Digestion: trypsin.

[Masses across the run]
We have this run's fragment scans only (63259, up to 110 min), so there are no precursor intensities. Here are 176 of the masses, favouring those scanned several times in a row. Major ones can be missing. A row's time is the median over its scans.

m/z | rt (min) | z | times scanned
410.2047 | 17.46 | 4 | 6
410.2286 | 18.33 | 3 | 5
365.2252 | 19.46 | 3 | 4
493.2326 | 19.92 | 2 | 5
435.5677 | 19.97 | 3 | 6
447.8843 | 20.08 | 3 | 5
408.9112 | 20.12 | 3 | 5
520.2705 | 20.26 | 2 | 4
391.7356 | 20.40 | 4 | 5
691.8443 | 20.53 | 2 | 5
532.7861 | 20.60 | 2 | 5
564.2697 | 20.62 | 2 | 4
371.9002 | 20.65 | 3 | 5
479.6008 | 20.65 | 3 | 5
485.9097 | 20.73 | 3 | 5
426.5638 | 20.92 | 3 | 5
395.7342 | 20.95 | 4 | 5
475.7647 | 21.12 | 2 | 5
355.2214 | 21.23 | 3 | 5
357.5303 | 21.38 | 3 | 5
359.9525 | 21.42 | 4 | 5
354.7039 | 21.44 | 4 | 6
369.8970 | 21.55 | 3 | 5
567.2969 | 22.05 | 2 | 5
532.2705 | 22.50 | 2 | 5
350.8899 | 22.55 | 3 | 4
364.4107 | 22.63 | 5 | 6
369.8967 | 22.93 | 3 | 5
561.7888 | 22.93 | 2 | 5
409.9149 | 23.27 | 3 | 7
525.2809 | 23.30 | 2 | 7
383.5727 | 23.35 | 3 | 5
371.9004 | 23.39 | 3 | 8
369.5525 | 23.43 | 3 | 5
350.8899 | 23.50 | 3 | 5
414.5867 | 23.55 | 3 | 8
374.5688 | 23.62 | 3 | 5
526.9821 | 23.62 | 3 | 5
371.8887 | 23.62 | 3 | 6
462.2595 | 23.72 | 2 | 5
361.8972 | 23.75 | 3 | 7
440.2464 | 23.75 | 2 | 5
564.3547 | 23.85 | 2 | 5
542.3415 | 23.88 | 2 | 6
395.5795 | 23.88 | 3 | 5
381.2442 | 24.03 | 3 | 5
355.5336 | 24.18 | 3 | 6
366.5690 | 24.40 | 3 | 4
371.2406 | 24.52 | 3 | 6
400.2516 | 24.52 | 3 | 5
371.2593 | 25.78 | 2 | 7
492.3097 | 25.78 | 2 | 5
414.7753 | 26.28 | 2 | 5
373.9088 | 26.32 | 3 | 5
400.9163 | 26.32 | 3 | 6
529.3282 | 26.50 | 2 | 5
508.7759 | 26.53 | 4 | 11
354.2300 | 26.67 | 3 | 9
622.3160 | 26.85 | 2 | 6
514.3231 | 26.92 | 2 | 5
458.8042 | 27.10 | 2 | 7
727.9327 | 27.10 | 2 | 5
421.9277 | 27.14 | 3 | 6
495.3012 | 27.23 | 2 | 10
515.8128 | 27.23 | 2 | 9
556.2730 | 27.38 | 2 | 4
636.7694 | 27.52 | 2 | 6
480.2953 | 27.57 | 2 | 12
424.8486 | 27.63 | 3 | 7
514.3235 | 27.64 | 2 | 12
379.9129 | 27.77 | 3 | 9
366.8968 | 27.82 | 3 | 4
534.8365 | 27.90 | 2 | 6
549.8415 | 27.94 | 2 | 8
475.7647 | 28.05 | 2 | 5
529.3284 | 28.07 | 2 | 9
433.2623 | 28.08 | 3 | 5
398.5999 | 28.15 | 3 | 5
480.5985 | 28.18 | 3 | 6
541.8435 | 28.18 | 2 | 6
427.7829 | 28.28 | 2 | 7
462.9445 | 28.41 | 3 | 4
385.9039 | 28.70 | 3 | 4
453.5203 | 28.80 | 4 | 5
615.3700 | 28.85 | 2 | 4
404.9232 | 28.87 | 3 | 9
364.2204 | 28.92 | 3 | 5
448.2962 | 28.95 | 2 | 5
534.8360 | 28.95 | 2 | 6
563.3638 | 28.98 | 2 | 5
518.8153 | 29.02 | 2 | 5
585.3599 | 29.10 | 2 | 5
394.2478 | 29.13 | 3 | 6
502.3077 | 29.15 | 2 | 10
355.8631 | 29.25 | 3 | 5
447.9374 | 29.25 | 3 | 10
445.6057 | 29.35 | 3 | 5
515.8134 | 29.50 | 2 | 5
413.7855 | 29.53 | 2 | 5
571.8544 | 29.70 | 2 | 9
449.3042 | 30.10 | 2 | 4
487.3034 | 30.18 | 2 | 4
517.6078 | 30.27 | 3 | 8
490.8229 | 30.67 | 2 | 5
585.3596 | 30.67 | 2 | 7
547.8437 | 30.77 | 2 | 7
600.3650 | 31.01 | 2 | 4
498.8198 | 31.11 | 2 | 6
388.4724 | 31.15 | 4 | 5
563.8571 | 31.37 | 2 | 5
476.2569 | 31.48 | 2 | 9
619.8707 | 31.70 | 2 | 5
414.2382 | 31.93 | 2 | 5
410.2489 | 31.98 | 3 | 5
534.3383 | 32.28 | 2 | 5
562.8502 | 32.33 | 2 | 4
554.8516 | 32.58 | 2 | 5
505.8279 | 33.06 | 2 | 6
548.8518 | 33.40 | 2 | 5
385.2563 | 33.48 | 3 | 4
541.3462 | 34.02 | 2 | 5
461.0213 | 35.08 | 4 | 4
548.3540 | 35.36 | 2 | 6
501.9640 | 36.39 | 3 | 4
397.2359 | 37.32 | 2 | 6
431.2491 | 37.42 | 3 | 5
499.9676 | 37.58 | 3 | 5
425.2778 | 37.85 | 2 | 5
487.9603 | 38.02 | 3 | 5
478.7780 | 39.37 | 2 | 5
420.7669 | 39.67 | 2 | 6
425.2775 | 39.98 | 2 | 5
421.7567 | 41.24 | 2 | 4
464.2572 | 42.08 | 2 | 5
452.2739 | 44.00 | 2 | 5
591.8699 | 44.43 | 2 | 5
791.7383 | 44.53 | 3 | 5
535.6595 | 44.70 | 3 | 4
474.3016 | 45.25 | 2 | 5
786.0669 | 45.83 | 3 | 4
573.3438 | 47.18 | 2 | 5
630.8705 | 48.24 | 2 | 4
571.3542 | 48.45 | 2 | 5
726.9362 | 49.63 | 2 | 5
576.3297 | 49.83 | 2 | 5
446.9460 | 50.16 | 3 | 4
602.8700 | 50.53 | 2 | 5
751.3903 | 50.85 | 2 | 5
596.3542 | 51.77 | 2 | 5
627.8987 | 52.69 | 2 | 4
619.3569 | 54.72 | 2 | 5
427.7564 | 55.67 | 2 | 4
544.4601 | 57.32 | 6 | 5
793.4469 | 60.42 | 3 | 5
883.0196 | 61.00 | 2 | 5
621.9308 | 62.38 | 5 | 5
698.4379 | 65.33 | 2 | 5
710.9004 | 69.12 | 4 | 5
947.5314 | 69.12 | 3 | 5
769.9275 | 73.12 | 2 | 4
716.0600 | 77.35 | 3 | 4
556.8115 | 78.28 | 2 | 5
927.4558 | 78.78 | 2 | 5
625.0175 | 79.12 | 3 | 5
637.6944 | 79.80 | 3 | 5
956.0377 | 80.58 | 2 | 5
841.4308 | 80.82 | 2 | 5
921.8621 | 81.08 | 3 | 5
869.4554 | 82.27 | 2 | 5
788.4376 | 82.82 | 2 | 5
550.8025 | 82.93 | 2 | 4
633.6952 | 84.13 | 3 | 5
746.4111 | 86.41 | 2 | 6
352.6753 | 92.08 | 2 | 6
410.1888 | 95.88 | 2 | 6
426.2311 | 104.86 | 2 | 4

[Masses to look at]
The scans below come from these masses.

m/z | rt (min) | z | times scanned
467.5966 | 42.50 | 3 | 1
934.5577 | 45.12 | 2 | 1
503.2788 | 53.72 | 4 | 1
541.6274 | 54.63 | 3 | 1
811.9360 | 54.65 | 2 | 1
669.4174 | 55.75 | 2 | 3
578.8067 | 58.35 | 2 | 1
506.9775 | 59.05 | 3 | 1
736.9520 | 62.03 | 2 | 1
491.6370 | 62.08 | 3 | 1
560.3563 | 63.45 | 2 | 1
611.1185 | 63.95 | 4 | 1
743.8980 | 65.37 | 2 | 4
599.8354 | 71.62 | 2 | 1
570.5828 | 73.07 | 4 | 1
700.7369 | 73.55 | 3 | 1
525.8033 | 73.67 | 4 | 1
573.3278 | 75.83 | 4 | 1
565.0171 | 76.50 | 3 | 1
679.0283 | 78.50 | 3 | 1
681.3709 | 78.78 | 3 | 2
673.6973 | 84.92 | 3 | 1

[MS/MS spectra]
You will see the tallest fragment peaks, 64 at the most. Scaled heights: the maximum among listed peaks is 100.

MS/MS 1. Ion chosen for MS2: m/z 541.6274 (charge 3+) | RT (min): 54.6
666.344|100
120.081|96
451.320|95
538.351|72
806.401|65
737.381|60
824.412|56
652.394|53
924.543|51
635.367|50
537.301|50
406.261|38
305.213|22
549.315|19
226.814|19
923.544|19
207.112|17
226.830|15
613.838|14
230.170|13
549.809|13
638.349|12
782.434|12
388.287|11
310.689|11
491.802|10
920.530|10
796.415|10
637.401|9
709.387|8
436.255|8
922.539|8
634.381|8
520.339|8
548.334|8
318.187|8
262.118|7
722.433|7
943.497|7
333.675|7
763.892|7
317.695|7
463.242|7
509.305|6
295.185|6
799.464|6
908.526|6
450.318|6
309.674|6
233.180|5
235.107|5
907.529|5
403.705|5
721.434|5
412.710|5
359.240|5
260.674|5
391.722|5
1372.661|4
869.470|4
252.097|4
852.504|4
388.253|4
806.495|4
Peaks accounted for: 120.08 = imm. F, 207.11 = internal-SF-CO, 235.11 = internal-SF, 260.67 = y2-H2O++, 262.12 = internal-FN, 305.21 = tag ion, 317.70 = y3-H2O++, 318.19 = y3-NH3++, 391.72 = y4-NH3++, 406.26 = b1, 451.32 = y1, 509.31 = a2, 520.34 = y2-H2O, 537.30 = b2, 538.35 = y2, 634.38 = y3-H2O, 635.37 = y3-NH3, 638.35 = a3, 652.39 = y3, 666.34 = b3, 709.39 = a4, 737.38 = b4, 782.43 = y4-NH3, 796.42 = a5, 799.46 = y4, 806.40 = b5-H2O, 824.41 = b5, 869.47 = y5-NH3
Possible identities:
1) [TMTpro]-TMEASFNSK[TMTpro] | confident, 99%

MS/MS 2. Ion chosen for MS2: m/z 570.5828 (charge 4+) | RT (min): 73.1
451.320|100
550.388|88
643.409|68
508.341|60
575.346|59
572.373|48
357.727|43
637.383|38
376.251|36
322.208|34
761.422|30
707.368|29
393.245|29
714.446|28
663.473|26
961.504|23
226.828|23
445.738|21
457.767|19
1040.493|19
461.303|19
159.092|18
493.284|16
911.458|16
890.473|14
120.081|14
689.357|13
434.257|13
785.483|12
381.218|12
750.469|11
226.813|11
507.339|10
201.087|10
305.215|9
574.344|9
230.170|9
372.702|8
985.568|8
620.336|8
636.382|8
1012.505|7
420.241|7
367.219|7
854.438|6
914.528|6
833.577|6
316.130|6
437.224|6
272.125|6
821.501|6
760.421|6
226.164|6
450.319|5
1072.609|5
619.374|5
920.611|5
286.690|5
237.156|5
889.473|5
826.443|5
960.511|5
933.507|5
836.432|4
Peaks accounted for: 226.16 = y1++, 272.13 = internal-AAE, 305.22 = tag ion, 376.25 = b1, 451.32 = y1, 550.39 = y2, 572.37 = b3, 643.41 = b4, 663.47 = y3, 714.45 = b5, 785.48 = b6, 833.58 = y5, 914.53 = b7, 920.61 = y6, 985.57 = b8
Possible identities:
1) [TMTpro]-APVAAAEASDATSGLIVK[TMTpro] | confident, 99%
Probable co-eluting peptide: [TMTpro]-GVNWEALEGK[TMTpro] [z=3] - 461.30 = b2, 508.34 = y2, 575.35 = b3, 637.38 = y3, 750.47 = y4, 761.42 = b4, 821.50 = y5, 890.47 = b5, 961.50 = b6

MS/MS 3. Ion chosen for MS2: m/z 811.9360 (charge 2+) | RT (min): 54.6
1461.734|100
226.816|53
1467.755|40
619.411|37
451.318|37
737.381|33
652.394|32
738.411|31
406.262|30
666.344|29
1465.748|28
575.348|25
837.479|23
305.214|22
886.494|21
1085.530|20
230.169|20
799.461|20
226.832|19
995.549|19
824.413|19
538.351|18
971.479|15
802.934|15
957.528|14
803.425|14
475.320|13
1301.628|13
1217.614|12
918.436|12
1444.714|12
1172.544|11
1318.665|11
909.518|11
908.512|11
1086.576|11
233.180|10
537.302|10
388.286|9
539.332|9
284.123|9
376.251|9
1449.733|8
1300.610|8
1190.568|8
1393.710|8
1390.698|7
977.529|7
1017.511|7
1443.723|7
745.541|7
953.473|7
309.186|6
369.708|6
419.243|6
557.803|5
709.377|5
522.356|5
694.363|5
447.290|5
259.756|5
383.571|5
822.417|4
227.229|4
The same neutral mass as scan 1, in a different charge state and at about the same time. The peaks in common include scan 1's b2, b3, b4, b5, y1, y2, y3 and y4.
Peaks accounted for: 305.21 = tag ion, 406.26 = b1, 451.32 = y1, 537.30 = b2, 538.35 = y2, 652.39 = y3, 666.34 = b3, 737.38 = b4, 799.46 = y4, 802.93 = precursor-H2O++, 803.43 = precursor-NH3++, 824.41 = b5, 886.49 = y5, 953.47 = b6-H2O, 957.53 = y6, 971.48 = b6, 1085.53 = b7, 1086.58 = y7, 1217.61 = y8
Possible identities:
1) [TMTpro]-TMEASFNSK[TMTpro] | confident, 99%

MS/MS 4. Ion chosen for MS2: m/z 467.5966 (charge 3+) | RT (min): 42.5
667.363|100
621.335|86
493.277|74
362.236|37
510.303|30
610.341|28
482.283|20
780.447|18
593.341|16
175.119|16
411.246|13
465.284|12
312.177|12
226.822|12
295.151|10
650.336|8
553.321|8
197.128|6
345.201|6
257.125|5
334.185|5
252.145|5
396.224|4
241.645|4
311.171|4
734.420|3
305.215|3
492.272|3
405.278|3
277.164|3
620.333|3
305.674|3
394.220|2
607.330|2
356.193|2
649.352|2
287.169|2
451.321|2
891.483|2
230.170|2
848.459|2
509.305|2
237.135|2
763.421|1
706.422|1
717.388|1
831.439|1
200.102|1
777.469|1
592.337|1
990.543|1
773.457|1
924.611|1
Peaks accounted for: 175.12 = y1, 200.10 = internal-GAA, 237.14 = internal-VH, 241.65 = y4++, 257.13 = internal-GGAA, 277.16 = y5++, 295.15 = y2-NH3, 305.22 = tag ion, 305.67 = y6++, 312.18 = y2, 334.19 = y7++, 356.19 = internal-QIGG, 362.24 = b1, 394.22 = y3-NH3, 411.25 = y3, 465.28 = a2, 482.28 = y4, 493.28 = b2, 553.32 = y5, 593.34 = a3, 610.34 = y6, 621.34 = b3, 650.34 = y7-NH3, 667.36 = y7, 706.42 = a4, 717.39 = b4-NH3, 734.42 = b4, 763.42 = y8-NH3, 780.45 = y8, 831.44 = b6-NH3, 848.46 = b6, 891.48 = y9-NH3, 990.54 = b8
Possible identities:
1) [TMTpro]-GMQIGGAAVHR | confident, 99%

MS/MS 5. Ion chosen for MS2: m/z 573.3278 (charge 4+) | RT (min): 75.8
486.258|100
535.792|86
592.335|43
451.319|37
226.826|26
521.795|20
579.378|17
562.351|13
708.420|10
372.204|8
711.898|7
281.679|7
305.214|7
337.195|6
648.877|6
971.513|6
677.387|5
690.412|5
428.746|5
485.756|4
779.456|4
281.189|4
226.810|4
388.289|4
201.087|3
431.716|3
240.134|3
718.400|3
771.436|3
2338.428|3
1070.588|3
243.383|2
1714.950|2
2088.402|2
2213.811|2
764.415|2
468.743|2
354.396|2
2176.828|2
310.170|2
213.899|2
Peaks accounted for: 201.09 = internal-AE, 281.68 = y2-NH3++, 305.21 = tag ion, 372.20 = b4++, 428.75 = b5++, 451.32 = y1, 486.26 = b6++, 535.79 = b7++, 562.35 = y2-NH3, 579.38 = y2, 592.34 = b8++, 648.88 = b9++, 677.39 = b10++, 690.41 = y3-H2O, 708.42 = y3, 711.90 = b11-H2O++, 779.46 = y4, 971.51 = b6, 1070.59 = b7
Possible identities:
1) [TMTpro]-VHSDLDVLLGSAAEQK[TMTpro] | confident, 99%

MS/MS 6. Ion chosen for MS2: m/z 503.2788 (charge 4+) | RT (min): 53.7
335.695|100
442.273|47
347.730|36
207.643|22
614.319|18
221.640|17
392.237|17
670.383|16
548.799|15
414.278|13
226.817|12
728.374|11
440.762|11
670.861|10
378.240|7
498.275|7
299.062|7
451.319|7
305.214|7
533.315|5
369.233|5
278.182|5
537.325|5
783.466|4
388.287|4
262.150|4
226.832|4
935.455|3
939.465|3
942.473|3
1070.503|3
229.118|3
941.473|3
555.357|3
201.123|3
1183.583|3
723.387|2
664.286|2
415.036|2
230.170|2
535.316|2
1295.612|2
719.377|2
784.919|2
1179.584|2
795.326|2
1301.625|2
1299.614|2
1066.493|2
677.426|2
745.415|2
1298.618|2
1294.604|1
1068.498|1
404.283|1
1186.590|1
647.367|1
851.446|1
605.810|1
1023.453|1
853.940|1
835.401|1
Peaks accounted for: 201.12 = internal-LD-CO, 221.64 = b1++, 229.12 = internal-LD, 278.18 = b2++, 305.21 = tag ion, 335.70 = b3++, 347.73 = y3++, 392.24 = b4++, 414.28 = a1, 440.76 = y5++, 442.27 = b1, 451.32 = y1, 498.28 = y6++, 548.80 = y7++, 555.36 = b2, 605.81 = y8-NH3++, 614.32 = y8++, 670.38 = b3, 670.86 = y9++, 677.43 = y3-NH3, 728.37 = y10++, 783.47 = b4, 784.92 = y11++
Possible identities:
1) [TMTpro]-HLDLMTDADSRK[TMTpro] | confident, 99%

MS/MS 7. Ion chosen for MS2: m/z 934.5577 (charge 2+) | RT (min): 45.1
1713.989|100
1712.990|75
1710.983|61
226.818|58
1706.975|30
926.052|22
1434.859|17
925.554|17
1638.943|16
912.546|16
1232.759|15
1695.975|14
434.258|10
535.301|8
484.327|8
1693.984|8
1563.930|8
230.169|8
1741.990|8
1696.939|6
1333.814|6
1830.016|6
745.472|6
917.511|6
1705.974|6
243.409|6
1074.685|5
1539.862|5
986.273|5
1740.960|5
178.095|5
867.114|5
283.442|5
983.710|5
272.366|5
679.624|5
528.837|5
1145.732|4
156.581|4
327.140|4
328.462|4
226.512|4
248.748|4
Peaks accounted for: 434.26 = b1, 484.33 = y4, 528.84 = y7-H2O++, 535.30 = b2, 925.55 = precursor-H2O++, 926.05 = precursor-NH3++, 1074.69 = y7, 1145.73 = y8, 1232.76 = y9, 1333.81 = y10, 1434.86 = y11, 1693.98 = b11
Possible identities:
1) [TMTpro]-ETTSATGK[TMTpro]PVLR | confident, 99%

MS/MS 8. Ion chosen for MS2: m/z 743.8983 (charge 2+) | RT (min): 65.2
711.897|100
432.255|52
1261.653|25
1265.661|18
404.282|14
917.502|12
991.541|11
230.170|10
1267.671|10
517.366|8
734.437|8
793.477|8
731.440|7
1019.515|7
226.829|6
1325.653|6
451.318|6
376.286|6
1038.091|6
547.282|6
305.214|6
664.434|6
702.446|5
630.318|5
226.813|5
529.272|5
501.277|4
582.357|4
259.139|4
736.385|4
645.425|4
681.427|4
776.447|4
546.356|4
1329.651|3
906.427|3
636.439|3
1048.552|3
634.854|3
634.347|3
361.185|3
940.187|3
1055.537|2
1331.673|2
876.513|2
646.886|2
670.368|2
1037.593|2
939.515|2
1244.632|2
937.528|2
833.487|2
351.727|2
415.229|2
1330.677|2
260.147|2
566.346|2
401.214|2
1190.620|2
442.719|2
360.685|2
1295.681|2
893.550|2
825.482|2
Peaks accounted for: 259.14 = y2-NH3, 305.21 = tag ion, 376.29 = a1, 404.28 = b1, 415.23 = y4-NH3, 432.26 = y4, 517.37 = b2, 529.27 = y5-H2O, 547.28 = y5, 630.32 = y6-CH4SO, 636.44 = a3, 664.43 = b3, 711.90 = precursor-CH4SO++, 793.48 = b4, 876.51 = b5-CH4SO, 906.43 = y8-CH4SO, 991.54 = b6-CH4SO, 1019.52 = y9-CH4SO, 1055.54 = b6
Possible identities:
1) [TMTpro]-VLFEM[Oxidation]N[Deamidated]GVTR | confident, 99%

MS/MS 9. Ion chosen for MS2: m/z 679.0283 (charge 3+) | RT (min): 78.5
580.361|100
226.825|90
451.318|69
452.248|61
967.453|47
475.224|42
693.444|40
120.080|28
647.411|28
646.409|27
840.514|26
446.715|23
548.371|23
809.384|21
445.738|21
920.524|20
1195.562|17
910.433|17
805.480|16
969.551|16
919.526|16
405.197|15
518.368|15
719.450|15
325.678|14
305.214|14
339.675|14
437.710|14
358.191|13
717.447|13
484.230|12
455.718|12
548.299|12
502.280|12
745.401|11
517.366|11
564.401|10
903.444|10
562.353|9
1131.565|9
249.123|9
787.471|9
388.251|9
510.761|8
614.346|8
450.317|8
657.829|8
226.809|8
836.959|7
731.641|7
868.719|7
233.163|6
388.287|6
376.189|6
Peaks accounted for: 120.08 = imm. F, 305.21 = tag ion, 451.32 = y1, 452.25 = b1, 562.35 = y2-H2O, 580.36 = y2, 614.35 = b3-CH4SO, 693.44 = y3, 809.38 = b4, 840.51 = y4, 910.43 = b5, 967.45 = b6, 969.55 = y5, 1131.57 = b8-CH4SO, 1195.56 = b8
Possible identities:
1) [TMTpro]-M[Oxidation]PEMTGVEFLEK[TMTpro] | confident, 99%

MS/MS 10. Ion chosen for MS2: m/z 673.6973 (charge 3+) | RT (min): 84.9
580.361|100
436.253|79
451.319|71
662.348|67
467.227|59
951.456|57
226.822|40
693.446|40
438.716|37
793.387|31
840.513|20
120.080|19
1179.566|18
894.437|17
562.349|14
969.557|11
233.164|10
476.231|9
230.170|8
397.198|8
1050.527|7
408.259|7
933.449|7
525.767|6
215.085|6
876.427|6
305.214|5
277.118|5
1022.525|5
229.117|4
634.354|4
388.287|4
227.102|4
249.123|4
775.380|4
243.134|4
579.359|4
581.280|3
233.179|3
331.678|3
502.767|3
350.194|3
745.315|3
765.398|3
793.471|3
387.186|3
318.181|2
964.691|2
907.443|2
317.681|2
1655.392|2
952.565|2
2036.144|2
Compared with scan 9, this peptide measures about 15.99 Da lighter. Recurring here: scan 9's y1, y2, y3, y4 and y5. Shifted by that mass: scan 9's b1 to 436.25, b4 to 793.39, b5 to 894.44, b6 to 951.46, b8 to 1179.57.
Peaks accounted for: 120.08 = imm. F, 227.10 = internal-PE, 229.12 = internal-VE, 243.13 = internal-LE, 249.12 = internal-EF-CO, 277.12 = internal-EF, 305.21 = tag ion, 387.19 = internal-TGVE, 408.26 = a1, 436.25 = b1, 451.32 = y1, 562.35 = y2-H2O, 580.36 = y2, 634.35 = a3, 662.35 = b3, 693.45 = y3, 765.40 = a4, 775.38 = b4-H2O, 793.39 = b4, 840.51 = y4, 876.43 = b5-H2O, 894.44 = b5, 933.45 = b6-H2O, 951.46 = b6, 969.56 = y5, 1022.53 = a7, 1050.53 = b7, 1179.57 = b8
Possible identities:
1) [TMTpro]-MPEMTGVEFLEK[TMTpro] | confident, 99%

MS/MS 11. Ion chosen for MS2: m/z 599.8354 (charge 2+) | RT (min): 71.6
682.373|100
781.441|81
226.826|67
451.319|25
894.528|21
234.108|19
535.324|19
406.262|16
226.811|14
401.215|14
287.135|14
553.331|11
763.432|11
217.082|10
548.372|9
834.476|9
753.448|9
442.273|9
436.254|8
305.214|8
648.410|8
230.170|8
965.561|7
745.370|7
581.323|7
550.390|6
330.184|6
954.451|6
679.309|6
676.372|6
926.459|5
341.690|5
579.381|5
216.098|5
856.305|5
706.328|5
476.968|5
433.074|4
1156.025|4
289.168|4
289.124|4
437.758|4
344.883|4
Peaks accounted for: 216.10 = y2-H2O, 217.08 = y2-NH3, 234.11 = y2, 287.14 = y3-H2O, 305.21 = tag ion, 406.26 = b1, 535.32 = b2-H2O, 553.33 = b2, 682.37 = b3, 753.45 = a4, 763.43 = b4-H2O, 781.44 = b4, 894.53 = b5, 965.56 = b6
Possible identities:
1) [TMTpro]-TFEVLATN | confident, 99%

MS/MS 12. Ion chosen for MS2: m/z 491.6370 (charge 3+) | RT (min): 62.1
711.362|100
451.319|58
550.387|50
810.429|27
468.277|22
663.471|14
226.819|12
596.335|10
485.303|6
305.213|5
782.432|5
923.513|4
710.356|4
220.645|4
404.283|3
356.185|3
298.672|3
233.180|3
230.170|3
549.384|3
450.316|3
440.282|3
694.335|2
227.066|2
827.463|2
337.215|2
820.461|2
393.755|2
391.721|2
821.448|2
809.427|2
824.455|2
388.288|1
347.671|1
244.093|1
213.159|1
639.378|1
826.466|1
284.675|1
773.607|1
Peaks accounted for: 213.16 = internal-VI, 244.09 = internal-QD, 305.21 = tag ion, 440.28 = a1, 451.32 = y1, 468.28 = b1, 550.39 = y2, 596.34 = b2, 663.47 = y3, 694.34 = b3-NH3, 711.36 = b3, 782.43 = a4, 810.43 = b4, 923.51 = b5
Possible identities:
1) [TMTpro]-YQDVIVK[TMTpro] | confident, 99%

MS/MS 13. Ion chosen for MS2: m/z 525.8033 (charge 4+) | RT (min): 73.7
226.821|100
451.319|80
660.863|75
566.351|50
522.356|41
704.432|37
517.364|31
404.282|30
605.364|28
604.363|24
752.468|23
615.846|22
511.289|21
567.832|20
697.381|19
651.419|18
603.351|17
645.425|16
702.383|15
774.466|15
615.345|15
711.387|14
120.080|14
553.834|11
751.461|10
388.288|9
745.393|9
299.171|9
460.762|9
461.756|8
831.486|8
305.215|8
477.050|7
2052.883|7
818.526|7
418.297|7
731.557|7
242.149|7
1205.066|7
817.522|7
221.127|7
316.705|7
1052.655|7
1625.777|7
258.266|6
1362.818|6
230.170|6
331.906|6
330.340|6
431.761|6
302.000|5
Peaks accounted for: 120.08 = imm. F, 305.22 = tag ion, 451.32 = y1, 461.76 = b5++, 511.29 = b6++, 566.35 = y2, 567.83 = b7++, 603.35 = b8++, 660.86 = b9++, 702.38 = b10-H2O++, 711.39 = b10++
Possible identities:
1) [TMTpro]-GRFQEVIADTIDK[TMTpro] | confident, 99%

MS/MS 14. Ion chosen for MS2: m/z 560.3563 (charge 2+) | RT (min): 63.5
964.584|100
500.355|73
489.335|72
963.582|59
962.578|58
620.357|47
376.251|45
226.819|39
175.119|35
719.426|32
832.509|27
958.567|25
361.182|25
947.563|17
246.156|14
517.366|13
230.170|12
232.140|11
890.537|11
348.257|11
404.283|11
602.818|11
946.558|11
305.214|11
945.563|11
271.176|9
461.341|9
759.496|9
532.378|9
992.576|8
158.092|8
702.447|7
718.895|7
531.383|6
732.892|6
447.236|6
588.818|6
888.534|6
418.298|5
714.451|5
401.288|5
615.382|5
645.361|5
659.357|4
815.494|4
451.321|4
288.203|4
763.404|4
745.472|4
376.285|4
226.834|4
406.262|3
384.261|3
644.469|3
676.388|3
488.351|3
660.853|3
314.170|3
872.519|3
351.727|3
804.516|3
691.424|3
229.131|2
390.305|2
Peaks accounted for: 158.09 = y1-NH3, 175.12 = y1, 271.18 = y2-NH3, 288.20 = y2, 305.21 = tag ion, 314.17 = internal-VDV, 384.26 = y3-NH3, 401.29 = y3, 406.26 = b1, 500.36 = y4, 615.38 = y5, 620.36 = b3, 714.45 = y6, 719.43 = b4, 804.52 = a5, 832.51 = b5
Possible identities:
1) [TMTpro]-TVDVLIR | confident, 99%
Probable co-eluting peptide: [TMTpro]-LLLDEGR [z=2] - 232.14 = y2, 361.18 = y3, 531.38 = b2, 644.47 = b3, 759.50 = b4, 888.53 = b5, 945.56 = b6

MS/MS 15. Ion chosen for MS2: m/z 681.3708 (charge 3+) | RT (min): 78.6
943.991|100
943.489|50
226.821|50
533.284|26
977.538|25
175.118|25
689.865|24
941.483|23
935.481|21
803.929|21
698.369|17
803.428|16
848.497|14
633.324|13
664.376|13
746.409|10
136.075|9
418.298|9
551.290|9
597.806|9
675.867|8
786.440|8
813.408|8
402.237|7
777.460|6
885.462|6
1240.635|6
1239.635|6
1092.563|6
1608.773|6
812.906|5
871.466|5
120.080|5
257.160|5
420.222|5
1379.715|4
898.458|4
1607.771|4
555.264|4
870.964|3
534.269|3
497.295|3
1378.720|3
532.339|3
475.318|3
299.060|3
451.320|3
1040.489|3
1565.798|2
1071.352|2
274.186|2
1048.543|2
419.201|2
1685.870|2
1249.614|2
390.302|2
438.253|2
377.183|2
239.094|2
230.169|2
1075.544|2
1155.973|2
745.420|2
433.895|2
Peaks accounted for: 120.08 = imm. F, 136.08 = imm. Y, 175.12 = y1, 257.16 = y2-NH3, 274.19 = y2, 377.18 = internal-NYV, 390.30 = a1, 402.24 = b5++, 418.30 = b1, 419.20 = internal-DRF, 420.22 = y3-NH3, 475.32 = b2, 532.34 = b3, 533.28 = b7++, 534.27 = y4-NH3, 551.29 = y4, 597.81 = b8++, 633.32 = b9++, 664.38 = y5, 689.87 = b10++, 698.37 = y11++, 746.41 = b11++, 777.46 = y6, 786.44 = b5-NH3, 803.43 = b12++, 803.93 = b12++ isotope, 812.91 = y14++, 813.41 = y14++ isotope, 848.50 = y7, 977.54 = y8, 1048.54 = b7-NH3, 1075.54 = y9-NH3, 1092.56 = y9, 1239.64 = y10, 1240.64 = y10 isotope, 1378.72 = b10, 1379.72 = b10 isotope, 1607.77 = y14-NH3, 1608.77 = y14-NH3 isotope
Possible identities:
1) [TMTpro]-IGGDRFDEAIINYVR | confident, 99%

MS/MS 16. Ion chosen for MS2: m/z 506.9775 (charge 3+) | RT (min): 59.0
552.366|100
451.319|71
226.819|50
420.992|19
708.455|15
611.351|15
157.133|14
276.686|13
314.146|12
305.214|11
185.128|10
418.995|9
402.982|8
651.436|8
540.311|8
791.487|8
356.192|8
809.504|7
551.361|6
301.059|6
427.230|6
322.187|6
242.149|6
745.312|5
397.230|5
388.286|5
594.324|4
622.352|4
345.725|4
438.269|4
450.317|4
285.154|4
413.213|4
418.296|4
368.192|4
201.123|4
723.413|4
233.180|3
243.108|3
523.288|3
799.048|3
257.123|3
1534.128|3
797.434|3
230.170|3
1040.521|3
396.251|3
Peaks accounted for: 157.13 = a2, 185.13 = b2, 201.12 = internal-VT, 242.15 = internal-IQ, 243.11 = internal-QN, 276.69 = y2++, 285.15 = internal-NAV, 305.21 = tag ion, 314.15 = internal-QNA, 345.73 = y4-H2O++, 356.19 = internal-IQN, 396.25 = y5-H2O++, 413.21 = internal-QNAV, 427.23 = internal-IQNA, 451.32 = y1, 523.29 = b5-NH3, 540.31 = b5, 552.37 = y2, 594.32 = b6-NH3, 611.35 = b6, 651.44 = y3, 708.46 = y4, 791.49 = y5-H2O, 809.50 = y5
Possible identities:
1) ALIQNAVTGVTK[TMTpro] | confident, 99%

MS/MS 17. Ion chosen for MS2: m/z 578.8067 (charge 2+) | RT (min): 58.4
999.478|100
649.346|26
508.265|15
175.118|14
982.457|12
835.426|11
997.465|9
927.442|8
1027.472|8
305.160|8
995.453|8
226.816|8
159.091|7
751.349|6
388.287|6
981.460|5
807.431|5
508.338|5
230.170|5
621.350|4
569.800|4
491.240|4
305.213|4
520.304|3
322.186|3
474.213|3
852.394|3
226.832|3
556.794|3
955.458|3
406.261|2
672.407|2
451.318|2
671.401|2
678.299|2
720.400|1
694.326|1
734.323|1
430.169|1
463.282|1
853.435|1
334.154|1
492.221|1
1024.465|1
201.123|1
Peaks accounted for: 159.09 = imm. W, 175.12 = y1, 305.16 = y2-NH3, 305.21 = tag ion, 322.19 = y2, 406.26 = b1, 430.17 = internal-GGEW, 463.28 = b2, 491.24 = y3-NH3, 508.27 = y3, 520.30 = b3, 569.80 = precursor-H2O++, 621.35 = a4, 649.35 = b4, 694.33 = y5, 734.32 = y6-NH3, 751.35 = y6, 807.43 = a5, 835.43 = b5
Possible identities:
1) [TMTpro]-TGGEWFR | confident, 99%

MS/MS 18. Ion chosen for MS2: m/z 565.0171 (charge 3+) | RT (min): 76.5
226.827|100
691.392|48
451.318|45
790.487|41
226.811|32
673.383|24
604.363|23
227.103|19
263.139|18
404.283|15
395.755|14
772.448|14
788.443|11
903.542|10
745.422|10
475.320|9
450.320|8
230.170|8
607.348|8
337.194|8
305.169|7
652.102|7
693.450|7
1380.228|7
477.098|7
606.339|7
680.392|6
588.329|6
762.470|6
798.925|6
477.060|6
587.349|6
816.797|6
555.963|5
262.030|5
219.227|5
Peaks accounted for: 227.10 = internal-PE, 395.76 = y4++, 404.28 = b1, 451.32 = y1, 475.32 = b2, 604.36 = b3, 673.38 = b4-H2O, 691.39 = b4, 693.45 = y3, 772.45 = b5-H2O, 790.49 = y4, 903.54 = b6
Possible identities:
1) [TMTpro]-VAESVIPEIK[TMTpro] | confident, 99%

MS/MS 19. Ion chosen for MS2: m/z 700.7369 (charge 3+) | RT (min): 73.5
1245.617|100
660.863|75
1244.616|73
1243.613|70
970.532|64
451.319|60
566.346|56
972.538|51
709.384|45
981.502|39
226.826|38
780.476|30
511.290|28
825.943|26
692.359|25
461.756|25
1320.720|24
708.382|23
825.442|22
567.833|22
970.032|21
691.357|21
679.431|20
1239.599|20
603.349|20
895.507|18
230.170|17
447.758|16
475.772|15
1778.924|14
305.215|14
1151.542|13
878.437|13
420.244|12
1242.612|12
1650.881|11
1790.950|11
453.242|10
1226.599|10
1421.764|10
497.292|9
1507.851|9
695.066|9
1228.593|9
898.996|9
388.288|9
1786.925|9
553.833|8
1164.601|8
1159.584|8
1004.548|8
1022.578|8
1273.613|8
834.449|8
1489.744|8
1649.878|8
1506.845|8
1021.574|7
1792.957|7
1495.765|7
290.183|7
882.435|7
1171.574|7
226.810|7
The same neutral mass as scan 13, in a different charge state and at about the same time. Recurring here: scan 13's b5++, b6++, b7++, b8++, b9++, y1 and y2.
Peaks accounted for: 305.22 = tag ion, 451.32 = y1, 453.24 = b5-NH3++, 461.76 = b5++, 511.29 = b6++, 566.35 = y2, 567.83 = b7++, 603.35 = b8++, 660.86 = b9++, 679.43 = y3, 695.07 = precursor-NH3+++, 780.48 = y4, 825.44 = b12++, 825.94 = b12++ isotope, 895.51 = y5, 1004.55 = b6-NH3, 1021.57 = b6, 1022.58 = b6 isotope, 1320.72 = b9, 1421.76 = b10, 1649.88 = b12, 1650.88 = b12 isotope
Possible identities:
1) [TMTpro]-GRFQEVIADTIDK[TMTpro] | confident, 99%

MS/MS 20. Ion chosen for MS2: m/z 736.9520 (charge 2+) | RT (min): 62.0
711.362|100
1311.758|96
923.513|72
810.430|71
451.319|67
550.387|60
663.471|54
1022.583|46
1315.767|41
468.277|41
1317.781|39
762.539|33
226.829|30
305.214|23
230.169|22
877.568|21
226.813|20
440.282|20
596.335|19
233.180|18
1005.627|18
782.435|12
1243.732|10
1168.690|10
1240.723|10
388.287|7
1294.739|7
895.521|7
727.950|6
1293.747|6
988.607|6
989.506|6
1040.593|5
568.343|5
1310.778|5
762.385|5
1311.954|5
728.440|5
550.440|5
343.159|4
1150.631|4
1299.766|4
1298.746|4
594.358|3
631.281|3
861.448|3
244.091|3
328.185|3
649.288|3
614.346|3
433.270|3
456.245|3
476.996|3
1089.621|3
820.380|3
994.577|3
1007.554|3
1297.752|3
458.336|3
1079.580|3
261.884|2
The same neutral mass as scan 12, at another charge and at about the same time. Recurring here: scan 12's b1, b2, b3, b4, b5, y1, y2 and y3.
Peaks accounted for: 244.09 = internal-QD, 305.21 = tag ion, 328.19 = internal-DVI, 343.16 = internal-QDV, 440.28 = a1, 451.32 = y1, 456.25 = internal-QDVI, 468.28 = b1, 550.39 = y2, 568.34 = a2, 596.34 = b2, 663.47 = y3, 711.36 = b3, 727.95 = precursor-H2O++, 728.44 = precursor-NH3++, 762.54 = y4, 782.44 = a4, 810.43 = b4, 877.57 = y5, 895.52 = a5, 923.51 = b5, 988.61 = y6-NH3, 1005.63 = y6, 1022.58 = b6
Possible identities:
1) [TMTpro]-YQDVIVK[TMTpro] | confident, 99%

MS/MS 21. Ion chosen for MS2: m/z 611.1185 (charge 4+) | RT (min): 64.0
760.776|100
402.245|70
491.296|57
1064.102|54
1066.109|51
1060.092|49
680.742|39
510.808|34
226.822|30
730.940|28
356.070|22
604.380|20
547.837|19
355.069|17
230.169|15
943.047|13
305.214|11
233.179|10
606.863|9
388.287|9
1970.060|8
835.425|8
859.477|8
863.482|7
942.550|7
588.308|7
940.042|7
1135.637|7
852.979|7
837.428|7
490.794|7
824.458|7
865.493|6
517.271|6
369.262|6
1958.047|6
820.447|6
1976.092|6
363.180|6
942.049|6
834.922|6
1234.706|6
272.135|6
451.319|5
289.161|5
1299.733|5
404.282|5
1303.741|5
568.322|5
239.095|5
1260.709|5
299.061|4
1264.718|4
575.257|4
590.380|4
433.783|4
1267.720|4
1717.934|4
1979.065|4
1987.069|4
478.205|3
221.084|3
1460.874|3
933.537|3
Peaks accounted for: 272.14 = y2-NH3, 289.16 = y2, 305.21 = tag ion, 369.26 = b1++, 402.25 = y3, 433.78 = b2++, 491.30 = b3++, 510.81 = y6++, 517.27 = y4, 547.84 = b4++, 568.32 = y7++, 588.31 = y5, 604.38 = b5++, 606.86 = precursor-NH3++++, 680.74 = b10+++, 730.94 = y10++, 852.98 = y12++, 1135.64 = y7, 1234.71 = y8, 1460.87 = y10
Possible identities:
1) [TMTpro]-K[TMTpro]EDLLVDK[TMTpro]ADLNR | confident, 99%

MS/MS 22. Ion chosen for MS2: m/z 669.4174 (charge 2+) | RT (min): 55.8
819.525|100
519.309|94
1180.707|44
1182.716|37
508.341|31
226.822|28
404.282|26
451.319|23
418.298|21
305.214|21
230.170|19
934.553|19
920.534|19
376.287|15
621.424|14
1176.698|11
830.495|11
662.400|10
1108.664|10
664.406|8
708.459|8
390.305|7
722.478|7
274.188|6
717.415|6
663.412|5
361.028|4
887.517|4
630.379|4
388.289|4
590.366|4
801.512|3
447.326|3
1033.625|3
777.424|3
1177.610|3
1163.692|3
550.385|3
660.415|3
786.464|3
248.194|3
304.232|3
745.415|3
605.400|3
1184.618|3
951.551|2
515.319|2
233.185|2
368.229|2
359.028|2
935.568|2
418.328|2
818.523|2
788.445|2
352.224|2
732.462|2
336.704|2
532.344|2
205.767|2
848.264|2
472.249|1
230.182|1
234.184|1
Peaks accounted for: 305.21 = tag ion, 376.29 = a1, 404.28 = b1, 451.32 = y1, 508.34 = y2, 519.31 = b2, 621.42 = y3, 660.42 = precursor-H2O++, 717.42 = b4, 722.48 = y4, 801.51 = y5-H2O, 819.53 = y5, 830.50 = b5, 887.52 = b6, 934.55 = y6
Possible identities:
1) [TMTpro]-VDPTLGK[TMTpro] | confident, 99%

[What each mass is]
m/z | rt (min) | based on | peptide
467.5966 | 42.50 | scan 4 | [TMTpro]-GMQIGGAAVHR
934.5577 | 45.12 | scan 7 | [TMTpro]-ETTSATGK[TMTpro]PVLR
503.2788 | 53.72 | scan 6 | [TMTpro]-HLDLMTDADSRK[TMTpro]
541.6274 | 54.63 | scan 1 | [TMTpro]-TMEASFNSK[TMTpro]
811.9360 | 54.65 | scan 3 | [TMTpro]-TMEASFNSK[TMTpro]
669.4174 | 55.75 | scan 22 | [TMTpro]-VDPTLGK[TMTpro]
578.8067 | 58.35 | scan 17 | [TMTpro]-TGGEWFR
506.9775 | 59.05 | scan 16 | ALIQNAVTGVTK[TMTpro]
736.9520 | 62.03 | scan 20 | [TMTpro]-YQDVIVK[TMTpro]
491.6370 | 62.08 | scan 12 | [TMTpro]-YQDVIVK[TMTpro]
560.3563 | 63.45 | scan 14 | [TMTpro]-TVDVLIR
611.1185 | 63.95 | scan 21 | [TMTpro]-K[TMTpro]EDLLVDK[TMTpro]ADLNR
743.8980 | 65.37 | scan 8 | [TMTpro]-VLFEM[Oxidation]N[Deamidated]GVTR
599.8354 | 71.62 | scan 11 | [TMTpro]-TFEVLATN
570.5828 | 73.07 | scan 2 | [TMTpro]-APVAAAEASDATSGLIVK[TMTpro]
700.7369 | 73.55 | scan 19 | [TMTpro]-GRFQEVIADTIDK[TMTpro]
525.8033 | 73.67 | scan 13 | [TMTpro]-GRFQEVIADTIDK[TMTpro]
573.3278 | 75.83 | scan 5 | [TMTpro]-VHSDLDVLLGSAAEQK[TMTpro]
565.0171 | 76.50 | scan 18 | [TMTpro]-VAESVIPEIK[TMTpro]
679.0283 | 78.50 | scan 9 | [TMTpro]-M[Oxidation]PEMTGVEFLEK[TMTpro]
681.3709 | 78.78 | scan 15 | [TMTpro]-IGGDRFDEAIINYVR
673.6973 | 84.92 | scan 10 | [TMTpro]-MPEMTGVEFLEK[TMTpro]